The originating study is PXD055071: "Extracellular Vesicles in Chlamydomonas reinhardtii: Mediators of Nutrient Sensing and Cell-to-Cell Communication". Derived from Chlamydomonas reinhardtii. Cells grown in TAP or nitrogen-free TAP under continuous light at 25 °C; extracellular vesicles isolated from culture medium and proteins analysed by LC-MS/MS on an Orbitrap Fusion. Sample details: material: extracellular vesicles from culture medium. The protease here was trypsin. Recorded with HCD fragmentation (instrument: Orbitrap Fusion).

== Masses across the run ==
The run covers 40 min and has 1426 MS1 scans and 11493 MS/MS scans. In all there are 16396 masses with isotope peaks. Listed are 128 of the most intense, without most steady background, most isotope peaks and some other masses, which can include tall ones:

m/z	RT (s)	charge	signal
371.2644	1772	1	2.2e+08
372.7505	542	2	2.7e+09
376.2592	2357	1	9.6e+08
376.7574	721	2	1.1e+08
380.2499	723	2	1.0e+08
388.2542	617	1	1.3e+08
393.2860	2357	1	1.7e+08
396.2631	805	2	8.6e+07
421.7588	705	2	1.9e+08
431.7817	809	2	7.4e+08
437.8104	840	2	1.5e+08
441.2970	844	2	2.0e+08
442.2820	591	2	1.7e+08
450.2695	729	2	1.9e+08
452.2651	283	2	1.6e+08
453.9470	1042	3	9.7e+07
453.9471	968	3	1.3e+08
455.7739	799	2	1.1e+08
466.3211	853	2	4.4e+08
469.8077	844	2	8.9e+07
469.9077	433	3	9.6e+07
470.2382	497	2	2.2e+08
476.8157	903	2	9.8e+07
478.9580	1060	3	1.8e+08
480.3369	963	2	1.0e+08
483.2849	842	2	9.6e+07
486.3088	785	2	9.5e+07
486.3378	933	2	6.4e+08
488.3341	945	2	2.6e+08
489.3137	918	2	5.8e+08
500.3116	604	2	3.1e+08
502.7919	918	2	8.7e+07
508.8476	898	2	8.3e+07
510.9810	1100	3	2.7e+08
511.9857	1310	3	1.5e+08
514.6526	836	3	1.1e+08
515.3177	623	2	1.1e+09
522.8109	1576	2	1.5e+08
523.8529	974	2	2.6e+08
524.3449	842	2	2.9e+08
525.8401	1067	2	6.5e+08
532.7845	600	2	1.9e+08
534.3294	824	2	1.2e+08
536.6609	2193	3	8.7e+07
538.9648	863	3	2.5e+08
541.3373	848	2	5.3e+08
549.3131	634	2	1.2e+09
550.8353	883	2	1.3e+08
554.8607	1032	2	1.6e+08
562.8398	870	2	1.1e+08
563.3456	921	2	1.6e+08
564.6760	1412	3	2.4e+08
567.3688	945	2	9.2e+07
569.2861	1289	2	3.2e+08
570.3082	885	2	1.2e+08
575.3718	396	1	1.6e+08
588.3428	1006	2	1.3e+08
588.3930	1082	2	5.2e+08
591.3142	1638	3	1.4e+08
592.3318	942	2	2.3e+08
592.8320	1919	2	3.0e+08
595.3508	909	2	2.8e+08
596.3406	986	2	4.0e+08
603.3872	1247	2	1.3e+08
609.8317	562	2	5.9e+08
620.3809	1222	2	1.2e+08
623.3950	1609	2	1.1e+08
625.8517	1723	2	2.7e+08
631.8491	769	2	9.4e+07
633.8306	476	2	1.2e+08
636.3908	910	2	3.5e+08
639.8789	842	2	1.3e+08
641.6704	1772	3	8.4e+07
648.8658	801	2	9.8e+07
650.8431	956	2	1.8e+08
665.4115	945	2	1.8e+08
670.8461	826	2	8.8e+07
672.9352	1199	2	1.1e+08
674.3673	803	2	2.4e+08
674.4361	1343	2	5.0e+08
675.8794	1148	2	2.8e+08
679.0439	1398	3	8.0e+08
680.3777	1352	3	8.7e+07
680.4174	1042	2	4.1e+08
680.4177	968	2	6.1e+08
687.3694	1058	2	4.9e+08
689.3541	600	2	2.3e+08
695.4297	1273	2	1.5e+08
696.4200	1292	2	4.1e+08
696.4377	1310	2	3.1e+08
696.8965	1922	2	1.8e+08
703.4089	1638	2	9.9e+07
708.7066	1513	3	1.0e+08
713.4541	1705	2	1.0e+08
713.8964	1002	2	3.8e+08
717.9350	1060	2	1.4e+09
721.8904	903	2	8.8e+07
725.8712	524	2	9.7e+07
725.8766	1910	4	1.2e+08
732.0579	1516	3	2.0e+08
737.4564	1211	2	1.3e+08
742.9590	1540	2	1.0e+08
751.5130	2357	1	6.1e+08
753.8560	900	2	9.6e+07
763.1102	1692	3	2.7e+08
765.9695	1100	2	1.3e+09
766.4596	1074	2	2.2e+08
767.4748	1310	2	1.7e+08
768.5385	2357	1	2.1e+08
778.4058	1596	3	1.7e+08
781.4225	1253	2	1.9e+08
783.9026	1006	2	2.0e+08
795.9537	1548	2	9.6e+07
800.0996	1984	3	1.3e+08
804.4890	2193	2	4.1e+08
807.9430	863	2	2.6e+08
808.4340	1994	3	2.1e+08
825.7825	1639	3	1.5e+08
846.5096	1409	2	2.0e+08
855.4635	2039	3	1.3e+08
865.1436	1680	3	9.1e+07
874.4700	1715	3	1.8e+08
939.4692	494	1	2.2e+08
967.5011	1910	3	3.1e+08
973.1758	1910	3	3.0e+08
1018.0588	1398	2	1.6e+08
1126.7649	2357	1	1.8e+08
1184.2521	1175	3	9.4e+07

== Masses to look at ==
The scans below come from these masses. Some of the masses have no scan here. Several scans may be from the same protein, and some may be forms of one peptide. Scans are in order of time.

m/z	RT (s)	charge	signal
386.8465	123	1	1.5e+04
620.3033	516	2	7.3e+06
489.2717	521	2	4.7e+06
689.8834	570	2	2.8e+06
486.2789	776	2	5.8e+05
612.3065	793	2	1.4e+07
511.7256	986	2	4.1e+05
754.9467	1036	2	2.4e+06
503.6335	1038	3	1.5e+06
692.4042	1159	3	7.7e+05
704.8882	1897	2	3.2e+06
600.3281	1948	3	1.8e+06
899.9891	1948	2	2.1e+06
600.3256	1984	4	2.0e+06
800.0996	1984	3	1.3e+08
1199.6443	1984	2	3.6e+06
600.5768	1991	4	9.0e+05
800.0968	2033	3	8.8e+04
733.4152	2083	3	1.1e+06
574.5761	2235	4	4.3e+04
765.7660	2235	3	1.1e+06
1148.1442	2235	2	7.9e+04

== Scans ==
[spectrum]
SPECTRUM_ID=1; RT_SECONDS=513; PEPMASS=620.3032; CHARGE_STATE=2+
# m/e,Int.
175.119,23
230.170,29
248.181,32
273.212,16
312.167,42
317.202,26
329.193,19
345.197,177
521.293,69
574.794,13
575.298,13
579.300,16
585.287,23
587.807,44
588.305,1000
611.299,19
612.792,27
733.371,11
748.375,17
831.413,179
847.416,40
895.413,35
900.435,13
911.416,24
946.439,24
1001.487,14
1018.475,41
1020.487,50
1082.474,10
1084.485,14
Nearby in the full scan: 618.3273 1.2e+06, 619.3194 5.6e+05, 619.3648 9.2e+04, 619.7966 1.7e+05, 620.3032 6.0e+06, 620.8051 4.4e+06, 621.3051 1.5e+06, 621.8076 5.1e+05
Labelled peaks:
y1 +R 175.119
y3 +PG 329.193
y7 748.375
y8 +M[Oxidation] 895.413
b1 +[TMT6plex]-N[Deamidated] 345.197
b6 911.416
y3-NH3 312.167
y8-CH4SO 831.413
b5-CH4SO 733.371
b6-CH4SO 847.416
b8-CH4SO 1001.487
a1 317.202
prec-CH4SO^2 588.305
prec-H2O^2 611.299
cleaved tag 230.170
Best hit: [TMT6plex]-N[Deamidated]M[Oxidation]FASNPGR - 99%

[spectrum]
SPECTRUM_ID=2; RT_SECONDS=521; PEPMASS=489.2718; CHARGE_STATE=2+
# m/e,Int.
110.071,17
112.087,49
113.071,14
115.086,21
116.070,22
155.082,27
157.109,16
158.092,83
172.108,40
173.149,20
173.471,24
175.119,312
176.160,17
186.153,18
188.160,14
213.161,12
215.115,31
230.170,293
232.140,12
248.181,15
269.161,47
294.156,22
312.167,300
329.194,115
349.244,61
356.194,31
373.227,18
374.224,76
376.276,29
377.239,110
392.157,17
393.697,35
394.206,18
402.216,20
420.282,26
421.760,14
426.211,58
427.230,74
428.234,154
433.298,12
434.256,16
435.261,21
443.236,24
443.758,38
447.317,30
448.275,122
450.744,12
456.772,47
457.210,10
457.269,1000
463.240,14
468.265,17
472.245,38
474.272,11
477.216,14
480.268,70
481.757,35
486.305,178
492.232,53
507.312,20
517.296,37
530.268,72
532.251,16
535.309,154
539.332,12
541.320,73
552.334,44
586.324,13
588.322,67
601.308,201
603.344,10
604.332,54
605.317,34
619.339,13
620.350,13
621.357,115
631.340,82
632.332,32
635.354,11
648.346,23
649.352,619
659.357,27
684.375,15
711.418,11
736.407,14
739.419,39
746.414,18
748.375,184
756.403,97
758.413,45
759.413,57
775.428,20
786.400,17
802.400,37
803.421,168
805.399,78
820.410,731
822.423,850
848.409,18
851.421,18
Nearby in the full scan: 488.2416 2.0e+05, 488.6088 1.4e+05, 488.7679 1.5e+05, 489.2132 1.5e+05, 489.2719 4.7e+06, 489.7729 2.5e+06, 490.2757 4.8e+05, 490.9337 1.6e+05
Compared with scan 1, this peptide measures about 262.06 Da lighter. Recurring here: scan 1's y1 and y3. Shifted by that mass: that scan's b6 to 649.352 (b4 here).
Labelled peaks:
y1 +R 175.119
y2 +G 232.140
y3 +P 329.194
y4 +N 443.236
y5 +S 530.268
y6 +A 601.308
b1 +[TMT6plex]-F 377.239
b2 +A 448.275
b3 +S 535.309
b4 +N 649.352
b6 +PG 803.421
y1-H2O 157.109
y1-NH3 158.092
y2-NH3 215.115
y3-NH3 312.167
y4-NH3 426.211
b3-H2O 517.296
b4-H2O 631.340
b6-NH3 786.400
a1 349.244
a2 420.282
a3 507.312
a4 621.357
a6 775.428
prec-H2O^2 480.268
immonium R-NH3 112.087
cleaved tag 230.170
Best hit: [TMT6plex]-FASNPGR - 99%

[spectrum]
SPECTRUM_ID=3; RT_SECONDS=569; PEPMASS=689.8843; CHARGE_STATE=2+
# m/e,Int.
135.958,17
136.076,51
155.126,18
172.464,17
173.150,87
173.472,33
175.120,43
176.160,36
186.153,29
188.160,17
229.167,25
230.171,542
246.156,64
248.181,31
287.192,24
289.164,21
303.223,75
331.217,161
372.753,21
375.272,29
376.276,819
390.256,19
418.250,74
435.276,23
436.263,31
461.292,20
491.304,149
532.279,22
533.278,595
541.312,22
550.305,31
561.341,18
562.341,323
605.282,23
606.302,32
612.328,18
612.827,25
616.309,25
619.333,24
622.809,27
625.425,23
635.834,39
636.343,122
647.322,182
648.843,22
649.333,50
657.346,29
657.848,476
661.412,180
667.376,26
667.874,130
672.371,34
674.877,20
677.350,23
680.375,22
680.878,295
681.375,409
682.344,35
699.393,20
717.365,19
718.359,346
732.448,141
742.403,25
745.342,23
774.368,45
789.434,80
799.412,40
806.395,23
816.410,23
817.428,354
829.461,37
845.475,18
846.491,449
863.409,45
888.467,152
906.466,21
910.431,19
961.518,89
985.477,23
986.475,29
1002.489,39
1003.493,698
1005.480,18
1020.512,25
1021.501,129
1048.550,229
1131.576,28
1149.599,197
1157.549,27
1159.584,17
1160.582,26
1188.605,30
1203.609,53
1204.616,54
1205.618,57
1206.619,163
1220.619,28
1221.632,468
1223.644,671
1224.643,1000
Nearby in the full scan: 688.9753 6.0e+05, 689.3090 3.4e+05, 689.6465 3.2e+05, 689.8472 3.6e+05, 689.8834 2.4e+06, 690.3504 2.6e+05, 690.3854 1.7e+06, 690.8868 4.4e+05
Labelled peaks:
y1 +K[TMT6plex] 376.276
y2 +D 491.304
y3 +A 562.341
y4 +V 661.412
y5 +A 732.448
y6 +N 846.491
y7 +D 961.518
y8 +S 1048.550
b1 +[TMT6plex]-T 331.217
b2 +S 418.250
b3 +D 533.278
b4 +N 647.322
b5 +A 718.359
b6 +V 817.428
b7 +A 888.467
b8 +D 1003.493
y6-NH3 829.461
b6-H2O 799.412
b8-H2O 985.477
a1 303.223
a2 390.256
a6 789.434
prec-H2O^2 680.878
prec-NH3^2 681.375
cleaved tag 230.171
Best hit: [TMT6plex]-TSDNAVADK[TMT6plex] - 99%

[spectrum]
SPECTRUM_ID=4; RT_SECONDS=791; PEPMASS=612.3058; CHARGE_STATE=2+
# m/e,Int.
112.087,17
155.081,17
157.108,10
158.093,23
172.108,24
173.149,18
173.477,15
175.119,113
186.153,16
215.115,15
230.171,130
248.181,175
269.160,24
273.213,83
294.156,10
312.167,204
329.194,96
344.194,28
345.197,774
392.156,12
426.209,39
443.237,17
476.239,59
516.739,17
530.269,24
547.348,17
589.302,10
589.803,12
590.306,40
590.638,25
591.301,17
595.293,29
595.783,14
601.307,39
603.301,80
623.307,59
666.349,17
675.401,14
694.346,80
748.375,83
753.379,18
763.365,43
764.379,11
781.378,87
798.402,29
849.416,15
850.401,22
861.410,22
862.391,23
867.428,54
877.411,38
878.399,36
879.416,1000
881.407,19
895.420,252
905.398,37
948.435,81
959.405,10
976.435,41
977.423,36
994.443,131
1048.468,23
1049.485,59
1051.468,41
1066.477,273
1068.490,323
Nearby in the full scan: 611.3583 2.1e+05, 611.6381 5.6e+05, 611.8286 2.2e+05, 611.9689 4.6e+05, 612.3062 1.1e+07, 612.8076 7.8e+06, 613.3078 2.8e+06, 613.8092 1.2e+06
Against scan 1, this peptide measures about 15.99 Da lighter. Shared peaks include that scan's b1, y1, y3 and y7. Shifted by that mass: that scan's b6 to 895.420, y8 to 879.416.
Labelled peaks:
y1 +R 175.119
y3 +PG 329.194
y4 +N 443.237
y5 +S 530.269
y6 +A 601.307
y7 +F 748.375
y8 +M 879.416
b1 +[TMT6plex]-N[Deamidated] 345.197
b2 +M 476.239
b3 +F 623.307
b4 +A 694.346
b5 +S 781.378
b6 +N 895.420
b8 +PG 1049.485
y1-H2O 157.108
y1-NH3 158.093
y2-NH3 215.115
y3-NH3 312.167
y4-NH3 426.209
y8-H2O 861.410
y8-NH3 862.391
b5-H2O 763.365
b6-H2O 877.411
b6-NH3 878.399
a4 666.349
a5 753.379
a6 867.428
prec-H2O^2 603.301
PG internal 155.081
immonium R-NH3 112.087
cleaved tag 230.171
Best hit: [TMT6plex]-N[Deamidated]MFASNPGR - 99%

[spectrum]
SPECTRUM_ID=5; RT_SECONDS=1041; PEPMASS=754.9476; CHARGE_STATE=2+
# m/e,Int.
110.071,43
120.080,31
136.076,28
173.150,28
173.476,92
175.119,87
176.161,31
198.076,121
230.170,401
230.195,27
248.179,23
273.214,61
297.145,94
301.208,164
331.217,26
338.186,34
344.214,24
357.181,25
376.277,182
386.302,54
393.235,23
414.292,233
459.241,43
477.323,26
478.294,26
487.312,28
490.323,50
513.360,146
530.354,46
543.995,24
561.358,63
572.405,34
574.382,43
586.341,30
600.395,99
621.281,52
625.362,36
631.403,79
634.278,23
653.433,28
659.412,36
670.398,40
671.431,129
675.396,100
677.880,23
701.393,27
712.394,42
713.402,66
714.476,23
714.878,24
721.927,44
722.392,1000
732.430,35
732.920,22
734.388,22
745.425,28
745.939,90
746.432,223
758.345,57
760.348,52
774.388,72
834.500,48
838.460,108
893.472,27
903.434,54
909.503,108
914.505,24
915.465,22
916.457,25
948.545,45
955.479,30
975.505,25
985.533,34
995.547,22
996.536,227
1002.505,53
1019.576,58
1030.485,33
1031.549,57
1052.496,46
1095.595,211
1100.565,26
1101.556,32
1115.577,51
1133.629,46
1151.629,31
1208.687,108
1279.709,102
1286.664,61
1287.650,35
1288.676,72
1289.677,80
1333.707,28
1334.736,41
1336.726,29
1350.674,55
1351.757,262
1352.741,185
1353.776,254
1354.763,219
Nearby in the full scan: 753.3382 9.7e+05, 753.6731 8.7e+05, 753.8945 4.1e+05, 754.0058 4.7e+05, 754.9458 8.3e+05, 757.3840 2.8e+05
Labelled peaks:
y1 +K[TMT6plex] 376.277
y2 +N 490.323
y3 +A 561.358
y4 +N 675.396
y5 +Y 838.460
y6 +A 909.503
y7 +S 996.536
y8 +V 1095.595
y9 +I 1208.687
b1 +[TMT6plex]-A 301.208
b2 +I 414.292
b3 +V 513.360
b4 +S 600.395
b5 +A 671.431
b6 +Y 834.500
b7 +N 948.545
b8 +A 1019.576
b9 +N 1133.629
a1 273.214
a2 386.302
prec-H2O^2 745.939
prec-NH3^2 746.432
immonium Y 136.076
cleaved tag 230.170
Best hit: [TMT6plex]-AIVSAYNANK[TMT6plex] - 99%

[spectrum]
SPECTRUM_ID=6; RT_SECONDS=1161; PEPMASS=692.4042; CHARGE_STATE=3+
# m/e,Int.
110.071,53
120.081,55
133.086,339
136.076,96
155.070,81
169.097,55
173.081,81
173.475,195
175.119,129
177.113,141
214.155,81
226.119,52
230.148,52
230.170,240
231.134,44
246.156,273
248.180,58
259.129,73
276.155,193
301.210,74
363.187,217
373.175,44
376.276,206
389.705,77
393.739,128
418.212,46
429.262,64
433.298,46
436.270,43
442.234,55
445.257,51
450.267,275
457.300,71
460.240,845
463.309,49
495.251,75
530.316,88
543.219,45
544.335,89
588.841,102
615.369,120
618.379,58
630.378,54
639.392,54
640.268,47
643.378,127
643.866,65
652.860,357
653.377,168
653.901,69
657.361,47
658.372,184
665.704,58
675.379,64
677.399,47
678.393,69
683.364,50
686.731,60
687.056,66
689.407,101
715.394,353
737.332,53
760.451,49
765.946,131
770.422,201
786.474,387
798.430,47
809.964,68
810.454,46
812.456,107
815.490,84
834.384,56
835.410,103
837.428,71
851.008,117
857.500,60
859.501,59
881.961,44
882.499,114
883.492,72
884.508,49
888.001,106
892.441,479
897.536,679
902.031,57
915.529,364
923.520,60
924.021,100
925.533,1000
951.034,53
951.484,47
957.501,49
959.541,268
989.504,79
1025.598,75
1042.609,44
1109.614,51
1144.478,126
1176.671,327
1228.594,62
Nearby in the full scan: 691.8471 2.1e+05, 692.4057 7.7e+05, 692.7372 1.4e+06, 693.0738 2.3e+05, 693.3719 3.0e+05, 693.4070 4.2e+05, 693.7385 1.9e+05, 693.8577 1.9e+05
Labelled peaks:
y1 +R 175.119
y2 +A 246.156
y8 770.422
y9 +I 883.492
y12 +PPV 1176.671
y12^2 588.841
y17^2 809.964
y18^2 +V 859.501
y19^2 +G 888.001
b1 +[TMT6plex]-A 301.210
b3 +GV 457.300
b8^2 450.267
b15^2 765.946
b16^2 +V 815.490
b17^2 +A 851.008
b18^2 +E 915.529
b19^2 +A 951.034
y13-NH3^2 658.372
b8-NH3 882.499
prec-NH3^3 686.731
PAG internal 226.119
cleaved tag 230.170
Best hit: [TMT6plex]-AGVAAGSRPPVIPAGVAEAR - 99%

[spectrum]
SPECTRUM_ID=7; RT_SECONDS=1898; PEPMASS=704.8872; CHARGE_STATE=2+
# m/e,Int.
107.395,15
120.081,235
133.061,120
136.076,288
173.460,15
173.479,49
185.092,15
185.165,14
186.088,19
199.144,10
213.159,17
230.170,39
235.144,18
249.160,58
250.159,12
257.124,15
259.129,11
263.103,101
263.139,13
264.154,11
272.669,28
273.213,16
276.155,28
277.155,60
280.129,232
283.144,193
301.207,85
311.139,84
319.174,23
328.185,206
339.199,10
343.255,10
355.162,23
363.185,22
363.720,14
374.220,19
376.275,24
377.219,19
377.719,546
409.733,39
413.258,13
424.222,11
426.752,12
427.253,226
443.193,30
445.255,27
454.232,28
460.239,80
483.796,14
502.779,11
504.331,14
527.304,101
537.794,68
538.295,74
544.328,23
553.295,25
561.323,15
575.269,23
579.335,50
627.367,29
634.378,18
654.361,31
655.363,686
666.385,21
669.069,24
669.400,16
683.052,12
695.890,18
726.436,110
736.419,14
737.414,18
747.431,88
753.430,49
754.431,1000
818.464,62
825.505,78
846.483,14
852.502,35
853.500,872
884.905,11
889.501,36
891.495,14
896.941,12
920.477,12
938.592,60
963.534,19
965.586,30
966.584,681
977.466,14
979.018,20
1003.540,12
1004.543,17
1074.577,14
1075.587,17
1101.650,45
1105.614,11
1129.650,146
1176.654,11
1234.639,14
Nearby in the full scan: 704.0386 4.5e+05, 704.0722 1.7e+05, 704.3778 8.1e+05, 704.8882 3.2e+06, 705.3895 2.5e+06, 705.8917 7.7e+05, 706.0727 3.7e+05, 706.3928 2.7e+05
Labelled peaks:
y1 +N 133.061
y2 +F 280.129
y3 +Y 443.193
b1 +[TMT6plex]-A 301.207
b3 +PE 527.304
b4 +Q 655.363
b5 +V 754.431
b6 +V 853.500
b7 +L 966.584
b8 +Y 1129.650
y2-NH3 263.103
b5-H2O 736.419
a1 273.213
a4 627.367
a5 726.436
a6 825.505
a7 938.592
a8 1101.650
prec-H2O^2 695.890
VL-CO internal 185.165
VV internal 199.144
VL internal 213.159
LY-CO internal 249.160
LY internal 277.155
YF-CO internal 283.144
YF internal 311.139
PEQ internal 355.162
LYF internal 424.222
PEQV internal 454.232
PEQVV internal 553.295
PEQVVL internal 666.385
immonium F 120.081
immonium Y 136.076
cleaved tag 230.170
Best hit: [TMT6plex]-APEQVVLYFN - 99%

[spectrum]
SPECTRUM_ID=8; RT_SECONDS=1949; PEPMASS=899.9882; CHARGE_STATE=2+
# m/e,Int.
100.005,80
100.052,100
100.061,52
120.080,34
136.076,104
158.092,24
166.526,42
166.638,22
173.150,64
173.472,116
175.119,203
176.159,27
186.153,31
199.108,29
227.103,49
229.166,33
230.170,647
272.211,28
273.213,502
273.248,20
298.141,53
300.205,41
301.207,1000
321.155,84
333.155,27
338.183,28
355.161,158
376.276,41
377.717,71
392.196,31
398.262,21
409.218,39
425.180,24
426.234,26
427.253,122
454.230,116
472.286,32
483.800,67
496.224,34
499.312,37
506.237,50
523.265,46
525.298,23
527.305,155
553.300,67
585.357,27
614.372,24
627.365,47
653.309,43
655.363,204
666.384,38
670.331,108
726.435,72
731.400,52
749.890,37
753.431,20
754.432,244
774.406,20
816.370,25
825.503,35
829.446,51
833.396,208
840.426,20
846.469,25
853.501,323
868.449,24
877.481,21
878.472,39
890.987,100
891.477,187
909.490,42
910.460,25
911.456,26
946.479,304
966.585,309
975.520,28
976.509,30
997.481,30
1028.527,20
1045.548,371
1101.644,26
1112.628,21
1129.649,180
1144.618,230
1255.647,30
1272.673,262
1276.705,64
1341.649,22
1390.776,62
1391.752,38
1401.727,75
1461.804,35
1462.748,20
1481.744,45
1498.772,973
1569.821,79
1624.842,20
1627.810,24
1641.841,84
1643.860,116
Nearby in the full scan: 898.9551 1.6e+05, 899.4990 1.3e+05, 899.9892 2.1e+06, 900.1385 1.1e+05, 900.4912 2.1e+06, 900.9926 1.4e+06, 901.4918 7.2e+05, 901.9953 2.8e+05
Relative to scan 7, this peptide measures about 390.20 Da heavier. Recurring here: that scan's b1, b3, b4, b5, b6, b7 and b8. Moved by the same mass: scan 7's y1 to 523.265 (y4 here), y2 to 670.331 (y5 here), y3 to 833.396 (y6 here).
Labelled peaks:
y1 +R 175.119
y2 +Y 338.183
y3 +A 409.218
y4 +N 523.265
y5 +F 670.331
y6 +Y 833.396
y7 +L 946.479
y8 +V 1045.548
y9 +V 1144.618
y10 +Q 1272.673
y11 +E 1401.727
y12 +P 1498.772
y12^2 749.890
b1 +[TMT6plex]-A 301.207
b2 +P 398.262
b3 +E 527.305
b4 +Q 655.363
b5 +V 754.432
b6 +V 853.501
b7 +L 966.585
b8 +Y 1129.649
b9 +F 1276.705
b11 +NA 1461.804
y1-NH3 158.092
y2-NH3 321.155
y3-NH3 392.196
y4-NH3 506.237
y5-NH3 653.309
y6-NH3 816.370
y8-NH3 1028.527
y10-NH3 1255.647
y12-NH3 1481.744
b8-NH3 1112.628
a1 273.213
a3 499.312
a4 627.365
a5 726.435
a6 825.503
prec-H2O^2 890.987
prec-NH3^2 891.477
PE-CO internal 199.108
PE internal 227.103
FNA internal 333.155
PEQ internal 355.161
YFN internal 425.180
PEQV internal 454.230
PEQVV internal 553.300
PEQVVL internal 666.384
immonium F 120.080
immonium Y 136.076
cleaved tag 230.170
Best hit: [TMT6plex]-APEQVVLYFNAYR - 99%

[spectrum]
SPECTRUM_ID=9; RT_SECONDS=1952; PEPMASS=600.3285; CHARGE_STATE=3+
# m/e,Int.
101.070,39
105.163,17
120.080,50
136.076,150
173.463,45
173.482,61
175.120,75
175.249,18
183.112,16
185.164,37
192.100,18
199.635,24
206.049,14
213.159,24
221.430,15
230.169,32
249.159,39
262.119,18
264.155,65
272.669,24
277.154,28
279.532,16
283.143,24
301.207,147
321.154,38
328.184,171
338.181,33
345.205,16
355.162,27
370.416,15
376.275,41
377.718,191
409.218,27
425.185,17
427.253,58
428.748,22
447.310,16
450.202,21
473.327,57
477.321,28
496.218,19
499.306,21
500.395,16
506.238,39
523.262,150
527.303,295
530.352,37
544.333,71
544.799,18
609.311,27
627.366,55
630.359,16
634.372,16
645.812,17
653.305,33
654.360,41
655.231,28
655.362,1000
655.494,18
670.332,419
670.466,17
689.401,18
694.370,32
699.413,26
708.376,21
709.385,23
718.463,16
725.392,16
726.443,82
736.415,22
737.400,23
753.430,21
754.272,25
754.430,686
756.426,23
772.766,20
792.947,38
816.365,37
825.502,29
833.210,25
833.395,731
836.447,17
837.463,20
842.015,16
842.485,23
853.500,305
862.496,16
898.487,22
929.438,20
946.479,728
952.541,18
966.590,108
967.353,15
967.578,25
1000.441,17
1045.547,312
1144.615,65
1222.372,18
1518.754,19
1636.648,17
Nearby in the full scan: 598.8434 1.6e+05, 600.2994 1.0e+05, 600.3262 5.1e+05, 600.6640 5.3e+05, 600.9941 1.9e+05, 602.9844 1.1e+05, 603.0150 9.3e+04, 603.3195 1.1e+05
Same neutral mass as scan 8, at another charge and at about the same time. Recurring here: that scan's y2, y3, y4, y5, y6, y7, y8 and y9.
Labelled peaks:
y1 +R 175.120
y2 +Y 338.181
y3 +A 409.218
y4 +N 523.262
y5 +F 670.332
y6 +Y 833.395
y7 +L 946.479
y8 +V 1045.547
y9 +V 1144.615
b1 +[TMT6plex]-A 301.207
b3 +PE 527.303
b4 +Q 655.362
b5 +V 754.430
b6 +V 853.500
b7 +L 966.590
y2-NH3 321.154
y4-NH3 506.238
y5-NH3 653.305
y6-NH3 816.365
b5-H2O 736.415
b5-NH3 737.400
a3 499.306
a4 627.366
a6 825.502
VL-CO internal 185.164
VL internal 213.159
LY-CO internal 249.159
FN internal 262.119
LY internal 277.154
PEQ internal 355.162
YFN internal 425.185
YFNA internal 496.218
immonium Q 101.070
immonium F 120.080
immonium Y 136.076
cleaved tag 230.169
Best hit: [TMT6plex]-APEQVVLYFNAYR - 99%

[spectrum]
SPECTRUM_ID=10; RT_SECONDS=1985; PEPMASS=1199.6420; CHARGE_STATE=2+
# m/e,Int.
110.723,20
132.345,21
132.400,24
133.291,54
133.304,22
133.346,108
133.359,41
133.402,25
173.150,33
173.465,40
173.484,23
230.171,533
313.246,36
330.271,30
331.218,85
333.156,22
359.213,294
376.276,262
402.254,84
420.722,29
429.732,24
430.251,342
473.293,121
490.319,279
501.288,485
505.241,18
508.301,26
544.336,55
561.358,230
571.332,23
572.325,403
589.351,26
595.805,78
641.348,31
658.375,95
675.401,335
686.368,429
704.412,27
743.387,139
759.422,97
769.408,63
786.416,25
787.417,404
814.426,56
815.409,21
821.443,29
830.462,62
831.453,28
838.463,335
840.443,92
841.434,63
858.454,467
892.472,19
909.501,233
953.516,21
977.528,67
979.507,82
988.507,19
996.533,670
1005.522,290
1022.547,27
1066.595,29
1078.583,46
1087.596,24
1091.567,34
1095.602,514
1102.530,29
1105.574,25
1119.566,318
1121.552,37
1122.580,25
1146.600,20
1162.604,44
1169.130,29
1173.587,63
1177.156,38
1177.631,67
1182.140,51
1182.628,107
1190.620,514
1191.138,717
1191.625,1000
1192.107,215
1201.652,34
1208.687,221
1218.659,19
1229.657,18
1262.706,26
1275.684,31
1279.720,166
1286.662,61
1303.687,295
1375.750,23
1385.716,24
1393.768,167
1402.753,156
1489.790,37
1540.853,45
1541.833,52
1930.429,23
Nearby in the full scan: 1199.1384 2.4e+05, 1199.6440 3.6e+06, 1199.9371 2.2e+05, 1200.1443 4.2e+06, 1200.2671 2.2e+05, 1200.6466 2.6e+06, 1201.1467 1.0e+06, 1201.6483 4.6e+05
Compared with scan 5, the neutral mass is about 889.39 Da heavier. The peaks in common include scan 5's y2, y3, y4, y5, y6, y7, y8 and y9. Moved by the same mass: that scan's b2 to 1303.687 (b11 here), b3 to 1402.753 (b12 here), b4 to 1489.790 (b13 here).
Labelled peaks:
y1 +K[TMT6plex] 376.276
y2 +N 490.319
y3 +A 561.358
y4 +N 675.401
y5 +Y 838.463
y6 +A 909.501
y7 +S 996.533
y8 +V 1095.602
y9 +I 1208.687
y10 +A 1279.720
y11 +N 1393.768
b1 +[TMT6plex]-E 359.213
b2 +A 430.251
b3 +A 501.288
b4 +A 572.325
b5 +N 686.368
b6 +T 787.417
b7 +A 858.454
b8 +F 1005.522
b9 +N 1119.566
b11 +AI 1303.687
b12 +V 1402.753
b13 +S 1489.790
y3-NH3 544.336
y4-NH3 658.375
y5-NH3 821.443
y6-NH3 892.472
y7-NH3 979.507
y8-NH3 1078.583
y10-NH3 1262.706
y11-H2O 1375.750
b6-H2O 769.408
b7-H2O 840.443
b7-NH3 841.434
b9-NH3 1102.530
b11-NH3 1286.662
b12-NH3 1385.716
a1 331.218
a2 402.254
a3 473.293
a6 759.422
a7 830.462
a8 977.528
a9 1091.567
a11 1275.684
prec-NH3^2 1191.138
AFN internal 333.156
cleaved tag 230.171
Best hit: [TMT6plex]-EAAANTAFNAIVSAYNANK[TMT6plex] - 99%

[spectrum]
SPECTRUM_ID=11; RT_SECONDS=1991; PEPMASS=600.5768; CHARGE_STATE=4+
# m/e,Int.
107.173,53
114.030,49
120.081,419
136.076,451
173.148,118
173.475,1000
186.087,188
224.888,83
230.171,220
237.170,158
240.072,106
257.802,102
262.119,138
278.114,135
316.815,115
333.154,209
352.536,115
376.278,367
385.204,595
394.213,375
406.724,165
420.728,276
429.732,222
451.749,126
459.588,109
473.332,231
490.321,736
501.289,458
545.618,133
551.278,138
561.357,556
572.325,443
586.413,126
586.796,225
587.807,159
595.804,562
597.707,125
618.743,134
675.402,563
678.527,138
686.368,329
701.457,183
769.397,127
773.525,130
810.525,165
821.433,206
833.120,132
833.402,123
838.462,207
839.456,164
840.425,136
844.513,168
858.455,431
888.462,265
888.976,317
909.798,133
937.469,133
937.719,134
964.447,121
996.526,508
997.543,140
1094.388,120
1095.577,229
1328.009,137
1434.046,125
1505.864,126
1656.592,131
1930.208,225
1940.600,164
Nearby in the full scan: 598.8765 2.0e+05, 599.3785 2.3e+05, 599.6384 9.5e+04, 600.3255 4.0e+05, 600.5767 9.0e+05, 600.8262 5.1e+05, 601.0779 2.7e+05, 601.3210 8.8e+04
Labelled peaks:
y1 +K[TMT6plex] 376.278
y2 +N 490.321
y3 +A 561.357
y4 +N 675.402
y5 +Y 838.462
y7 +SA 996.526
b3 +[TMT6plex]-EAA 501.289
b4 +A 572.325
b5 +N 686.368
b7 +TA 858.455
y5-NH3 821.433
AFN internal 333.154
immonium F 120.081
immonium Y 136.076
cleaved tag 230.171
Best hit: [TMT6plex]-EAAANTAFNAIVSAYNANK[TMT6plex] selected as M+1 - 99%

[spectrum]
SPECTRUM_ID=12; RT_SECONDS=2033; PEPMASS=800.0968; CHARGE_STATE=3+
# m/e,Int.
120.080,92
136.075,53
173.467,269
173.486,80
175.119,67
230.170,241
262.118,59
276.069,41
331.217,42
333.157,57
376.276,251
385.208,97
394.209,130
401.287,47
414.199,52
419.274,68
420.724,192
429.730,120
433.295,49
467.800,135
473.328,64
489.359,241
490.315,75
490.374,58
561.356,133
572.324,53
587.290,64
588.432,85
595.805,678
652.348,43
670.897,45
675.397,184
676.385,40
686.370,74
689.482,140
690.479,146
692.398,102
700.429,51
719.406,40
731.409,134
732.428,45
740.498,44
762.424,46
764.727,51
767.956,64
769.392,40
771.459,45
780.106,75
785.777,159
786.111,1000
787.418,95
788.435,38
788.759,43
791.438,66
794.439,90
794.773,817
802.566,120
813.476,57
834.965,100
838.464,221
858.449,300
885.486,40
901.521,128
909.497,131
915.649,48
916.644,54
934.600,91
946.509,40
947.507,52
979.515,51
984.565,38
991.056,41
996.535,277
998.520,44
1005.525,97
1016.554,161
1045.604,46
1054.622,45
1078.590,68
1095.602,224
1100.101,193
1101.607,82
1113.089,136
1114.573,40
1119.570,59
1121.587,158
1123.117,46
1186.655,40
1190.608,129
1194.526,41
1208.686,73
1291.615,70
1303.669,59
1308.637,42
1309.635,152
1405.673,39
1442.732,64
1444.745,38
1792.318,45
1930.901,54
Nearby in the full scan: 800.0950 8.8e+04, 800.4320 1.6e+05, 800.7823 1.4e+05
The same neutral mass as scan 10, in a different charge state. Shared peaks include scan 10's y2, y3, y4, y5, y6, y7, y8 and y9.
Labelled peaks:
y1 +K[TMT6plex] 376.276
y2 +N 490.315
y3 +A 561.356
y4 +N 675.397
y5 +Y 838.464
y6 +A 909.497
y7 +S 996.535
y8 +V 1095.602
y9 +I 1208.686
b4 572.324
b5 +N 686.370
b6 +T 787.418
b7 +A 858.449
b8 +F 1005.525
b9 +N 1119.570
b10 +A 1190.608
b11 +I 1303.669
y7-NH3 979.515
y8-NH3 1078.590
a1 331.217
AFN internal 333.157
immonium F 120.080
immonium Y 136.075
cleaved tag 230.170
Best hit: [TMT6plex]-EAAANTAFNAIVSAYNANK[TMT6plex] - 99%

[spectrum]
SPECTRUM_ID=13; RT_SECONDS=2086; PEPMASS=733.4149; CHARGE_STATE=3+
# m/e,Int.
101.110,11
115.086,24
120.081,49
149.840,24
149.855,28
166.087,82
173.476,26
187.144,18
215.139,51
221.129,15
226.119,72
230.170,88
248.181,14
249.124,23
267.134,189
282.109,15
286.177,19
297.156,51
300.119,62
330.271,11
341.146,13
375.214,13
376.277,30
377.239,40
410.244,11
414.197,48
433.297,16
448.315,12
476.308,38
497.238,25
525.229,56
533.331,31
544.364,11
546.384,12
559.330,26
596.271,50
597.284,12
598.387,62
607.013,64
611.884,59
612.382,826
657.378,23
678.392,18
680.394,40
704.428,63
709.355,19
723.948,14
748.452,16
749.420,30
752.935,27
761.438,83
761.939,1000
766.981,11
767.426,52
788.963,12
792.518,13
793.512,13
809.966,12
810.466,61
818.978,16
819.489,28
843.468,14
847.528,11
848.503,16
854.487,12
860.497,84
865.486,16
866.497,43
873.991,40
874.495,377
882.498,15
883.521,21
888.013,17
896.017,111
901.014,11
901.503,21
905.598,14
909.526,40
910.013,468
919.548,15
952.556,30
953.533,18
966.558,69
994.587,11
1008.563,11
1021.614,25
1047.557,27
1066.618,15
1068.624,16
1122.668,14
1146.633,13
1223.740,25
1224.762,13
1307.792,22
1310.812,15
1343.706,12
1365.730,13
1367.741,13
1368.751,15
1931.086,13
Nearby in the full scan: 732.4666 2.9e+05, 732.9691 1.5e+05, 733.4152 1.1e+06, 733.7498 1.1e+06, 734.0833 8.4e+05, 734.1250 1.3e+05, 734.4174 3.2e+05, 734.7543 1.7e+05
Labelled peaks:
y1 +F 166.087
y2 +T 267.134
b1 +[TMT6plex]-F 377.239
b2 +V 476.308
b3 +G 533.331
b4 +F 680.394
b5 +S 767.426
b6 +V 866.497
b7^2 +K[TMT6plex] 612.382
b9^2 +PS 704.428
b10^2 +D 761.939
b11^2 +P 810.466
b12^2 +Q 874.495
b13^2 +A 910.013
b14^2 +I 966.558
y2-H2O 249.124
b5-H2O 749.420
b10-H2O^2 752.935
b12-H2O^2 865.486
b13-H2O^2 901.014
b13-NH3^2 901.503
b15-NH3^2 1008.563
a2 448.315
IT-CO internal 187.144
IT internal 215.139
PQ internal 226.119
PSD-H2O internal 282.109
AIT internal 286.177
PQA internal 297.156
PSD internal 300.119
DPQ internal 341.146
PQAI internal 410.244
PSDPQ internal 525.229
SVK[TMT6plex] internal 544.364
PSDPQA internal 596.271
K[TMT6plex]PSD internal 657.378
immonium F 120.081
cleaved tag 230.170
Best hit: [TMT6plex]-FVGFSVK[TMT6plex]PSDPQAITF - 99%

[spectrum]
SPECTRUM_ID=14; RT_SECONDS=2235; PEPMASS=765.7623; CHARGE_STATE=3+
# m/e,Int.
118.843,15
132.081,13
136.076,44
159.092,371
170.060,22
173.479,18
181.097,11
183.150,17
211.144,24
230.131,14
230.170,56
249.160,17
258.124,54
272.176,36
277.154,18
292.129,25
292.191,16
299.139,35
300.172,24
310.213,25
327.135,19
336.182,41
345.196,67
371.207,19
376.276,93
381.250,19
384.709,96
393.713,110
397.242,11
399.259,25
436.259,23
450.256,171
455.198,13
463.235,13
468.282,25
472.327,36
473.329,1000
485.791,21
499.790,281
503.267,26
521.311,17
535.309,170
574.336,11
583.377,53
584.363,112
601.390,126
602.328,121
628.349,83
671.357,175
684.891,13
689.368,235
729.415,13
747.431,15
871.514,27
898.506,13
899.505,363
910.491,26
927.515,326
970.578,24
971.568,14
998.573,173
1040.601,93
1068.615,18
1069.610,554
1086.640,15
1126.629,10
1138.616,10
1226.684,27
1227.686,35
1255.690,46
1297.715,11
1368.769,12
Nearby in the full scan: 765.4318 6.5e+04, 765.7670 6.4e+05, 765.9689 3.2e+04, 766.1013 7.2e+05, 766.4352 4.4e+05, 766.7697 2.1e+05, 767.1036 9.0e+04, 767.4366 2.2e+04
Labelled peaks:
y1 +K[TMT6plex] 376.276
y2 +P 473.329
y3 +Q 601.390
y5 +YY 927.515
y6 +I 1040.601
y7 +W 1226.684
y8 +A 1297.715
b1 +[TMT6plex]-N[Deamidated] 345.196
b3 +SA 503.267
b5 +VS 689.368
b7 +PL 899.505
b8 +V 998.573
b9 +A 1069.610
b10 +W 1255.690
b11 +I 1368.769
y3-H2O 583.377
y3-NH3 584.363
y4-NH3 747.431
y5-NH3 910.491
b5-H2O 671.357
a7 871.514
a8 970.578
PL-CO internal 183.150
PL internal 211.144
AW-CO internal 230.131
IY-CO internal 249.160
AW internal 258.124
WI-CO internal 272.176
IY internal 277.154
YQ internal 292.129
YY-CO internal 299.139
WI internal 300.172
PLV internal 310.213
YY internal 327.135
AWI internal 371.207
PLVA internal 381.250
VSPL internal 397.242
WIY internal 463.235
immonium Y 136.076
immonium W 159.092
cleaved tag 230.170
y7+i 1227.686
Best hit: [TMT6plex]-N[Deamidated]SAVSPLVAWIYYQPK[TMT6plex] - 99%

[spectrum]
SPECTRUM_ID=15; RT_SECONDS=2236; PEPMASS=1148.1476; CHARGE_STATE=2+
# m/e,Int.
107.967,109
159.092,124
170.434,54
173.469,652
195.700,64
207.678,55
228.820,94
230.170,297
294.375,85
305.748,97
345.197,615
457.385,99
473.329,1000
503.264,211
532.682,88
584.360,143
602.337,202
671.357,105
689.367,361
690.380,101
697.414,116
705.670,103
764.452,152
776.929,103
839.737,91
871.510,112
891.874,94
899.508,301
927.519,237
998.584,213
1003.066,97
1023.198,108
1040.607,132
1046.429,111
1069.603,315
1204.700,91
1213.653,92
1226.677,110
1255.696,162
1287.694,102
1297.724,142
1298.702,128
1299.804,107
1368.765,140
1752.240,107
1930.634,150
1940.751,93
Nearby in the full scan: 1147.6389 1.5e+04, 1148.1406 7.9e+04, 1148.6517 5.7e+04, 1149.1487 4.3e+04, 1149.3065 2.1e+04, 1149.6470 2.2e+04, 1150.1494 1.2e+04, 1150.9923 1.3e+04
The same neutral mass as scan 14, at another charge and at about the same time. Recurring here: that scan's b9, b10, b11, y2, y5, y6, y7 and y8.
Labelled peaks:
y2 +PK[TMT6plex] 473.329
y4 +YQ 764.452
y5 +Y 927.519
y6 +I 1040.607
y7 +W 1226.677
y8 +A 1297.724
b1 +[TMT6plex]-N[Deamidated] 345.197
b3 +SA 503.264
b4 +V 602.337
b5 +S 689.367
b7 +PL 899.508
b8 +V 998.584
b9 +A 1069.603
b10 +W 1255.696
b11 +I 1368.765
y3-NH3 584.360
y9-NH3^2 690.380
b5-H2O 671.357
a7 871.510
immonium W 159.092
cleaved tag 230.170
Best hit: [TMT6plex]-N[Deamidated]SAVSPLVAWIYYQPK[TMT6plex] - 99%

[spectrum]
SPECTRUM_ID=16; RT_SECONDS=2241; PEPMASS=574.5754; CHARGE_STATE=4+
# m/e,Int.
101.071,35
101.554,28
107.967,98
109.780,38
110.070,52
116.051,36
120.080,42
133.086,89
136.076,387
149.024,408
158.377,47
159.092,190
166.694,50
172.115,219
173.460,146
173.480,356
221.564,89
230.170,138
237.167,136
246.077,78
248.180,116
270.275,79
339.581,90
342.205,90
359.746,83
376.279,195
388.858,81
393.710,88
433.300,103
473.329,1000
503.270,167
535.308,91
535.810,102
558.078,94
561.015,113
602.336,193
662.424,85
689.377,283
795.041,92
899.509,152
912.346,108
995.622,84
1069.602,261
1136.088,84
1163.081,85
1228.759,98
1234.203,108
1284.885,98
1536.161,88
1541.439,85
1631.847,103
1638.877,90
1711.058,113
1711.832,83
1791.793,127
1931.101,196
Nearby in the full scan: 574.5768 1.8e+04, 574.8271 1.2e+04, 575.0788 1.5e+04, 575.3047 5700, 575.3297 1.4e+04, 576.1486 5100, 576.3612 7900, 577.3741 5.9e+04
The same neutral mass as scan 14, at another charge and at about the same time. Recurring here: scan 14's b3, b5, b7, b9, y1 and y2.
Labelled peaks:
y1 +K[TMT6plex] 376.279
y2 +P 473.329
y2^2 237.167
b3 +[TMT6plex]-N[Deamidated]SA 503.270
b4 +V 602.336
b5 +S 689.377
b7 +PL 899.509
b9 +VA 1069.602
immonium Q 101.071
immonium Y 136.076
immonium W 159.092
cleaved tag 230.170
Best hit: [TMT6plex]-N[Deamidated]SAVSPLVAWIYYQPK[TMT6plex] - 90%

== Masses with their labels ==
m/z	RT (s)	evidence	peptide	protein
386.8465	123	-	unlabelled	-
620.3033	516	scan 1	[TMT6plex]-N[Deamidated]M[Oxidation]FASNPGR	Flagellar associated protein (A0A2K3E0J7)
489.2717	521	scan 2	[TMT6plex]-FASNPGR	Flagellar associated protein (A0A2K3E0J7)
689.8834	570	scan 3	[TMT6plex]-TSDNAVADK[TMT6plex]	Flagellar associated protein (A0A2K3E0J7)
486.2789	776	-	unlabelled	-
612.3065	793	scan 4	[TMT6plex]-N[Deamidated]MFASNPGR	Flagellar associated protein (A0A2K3E0J7)
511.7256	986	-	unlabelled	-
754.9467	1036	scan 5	[TMT6plex]-AIVSAYNANK[TMT6plex]	Flagellar associated protein (A0A2K3E0J7)
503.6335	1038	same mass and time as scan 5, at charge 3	[TMT6plex]-AIVSAYNANK[TMT6plex]	Flagellar associated protein (A0A2K3E0J7)
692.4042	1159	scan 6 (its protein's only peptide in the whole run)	[TMT6plex]-AGVAAGSRPPVIPAGVAEAR	Nucleolar GTP-binding protein 1 (A0A2K3DBT0) (rests on one peptide)
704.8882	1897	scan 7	[TMT6plex]-APEQVVLYFN	Flagellar associated protein (A0A2K3E0J7)
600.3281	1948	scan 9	[TMT6plex]-APEQVVLYFNAYR	Flagellar associated protein (A0A2K3E0J7)
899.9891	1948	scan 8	[TMT6plex]-APEQVVLYFNAYR	Flagellar associated protein (A0A2K3E0J7)
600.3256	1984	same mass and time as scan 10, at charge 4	[TMT6plex]-EAAANTAFNAIVSAYNANK[TMT6plex]	Flagellar associated protein (A0A2K3E0J7)
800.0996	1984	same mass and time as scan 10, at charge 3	[TMT6plex]-EAAANTAFNAIVSAYNANK[TMT6plex]	Flagellar associated protein (A0A2K3E0J7)
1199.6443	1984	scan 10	[TMT6plex]-EAAANTAFNAIVSAYNANK[TMT6plex]	Flagellar associated protein (A0A2K3E0J7)
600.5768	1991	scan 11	[TMT6plex]-EAAANTAFNAIVSAYNANK[TMT6plex] selected as M+1	Flagellar associated protein (A0A2K3E0J7)
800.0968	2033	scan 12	[TMT6plex]-EAAANTAFNAIVSAYNANK[TMT6plex]	Flagellar associated protein (A0A2K3E0J7)
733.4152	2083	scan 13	[TMT6plex]-FVGFSVK[TMT6plex]PSDPQAITF	Flagellar associated protein (A0A2K3E0J7)
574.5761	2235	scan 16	[TMT6plex]-N[Deamidated]SAVSPLVAWIYYQPK[TMT6plex]	Flagellar associated protein (A0A2K3E0J7)
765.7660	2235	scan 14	[TMT6plex]-N[Deamidated]SAVSPLVAWIYYQPK[TMT6plex]	Flagellar associated protein (A0A2K3E0J7)
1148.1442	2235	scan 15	[TMT6plex]-N[Deamidated]SAVSPLVAWIYYQPK[TMT6plex]	Flagellar associated protein (A0A2K3E0J7)

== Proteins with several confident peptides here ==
- Scans 1, 2, 3, 4, 5, 7, 8, 9, 10, 11, 12, 13, 14, 15 and 16: 9 peptides of Flagellar associated protein (CHLRE_02g081050v5, A0A2K3E0J7). These scans cover residues 165-173, 178-193, 218-236, 246-261, 269-281 and 432-440 of its 529 residues.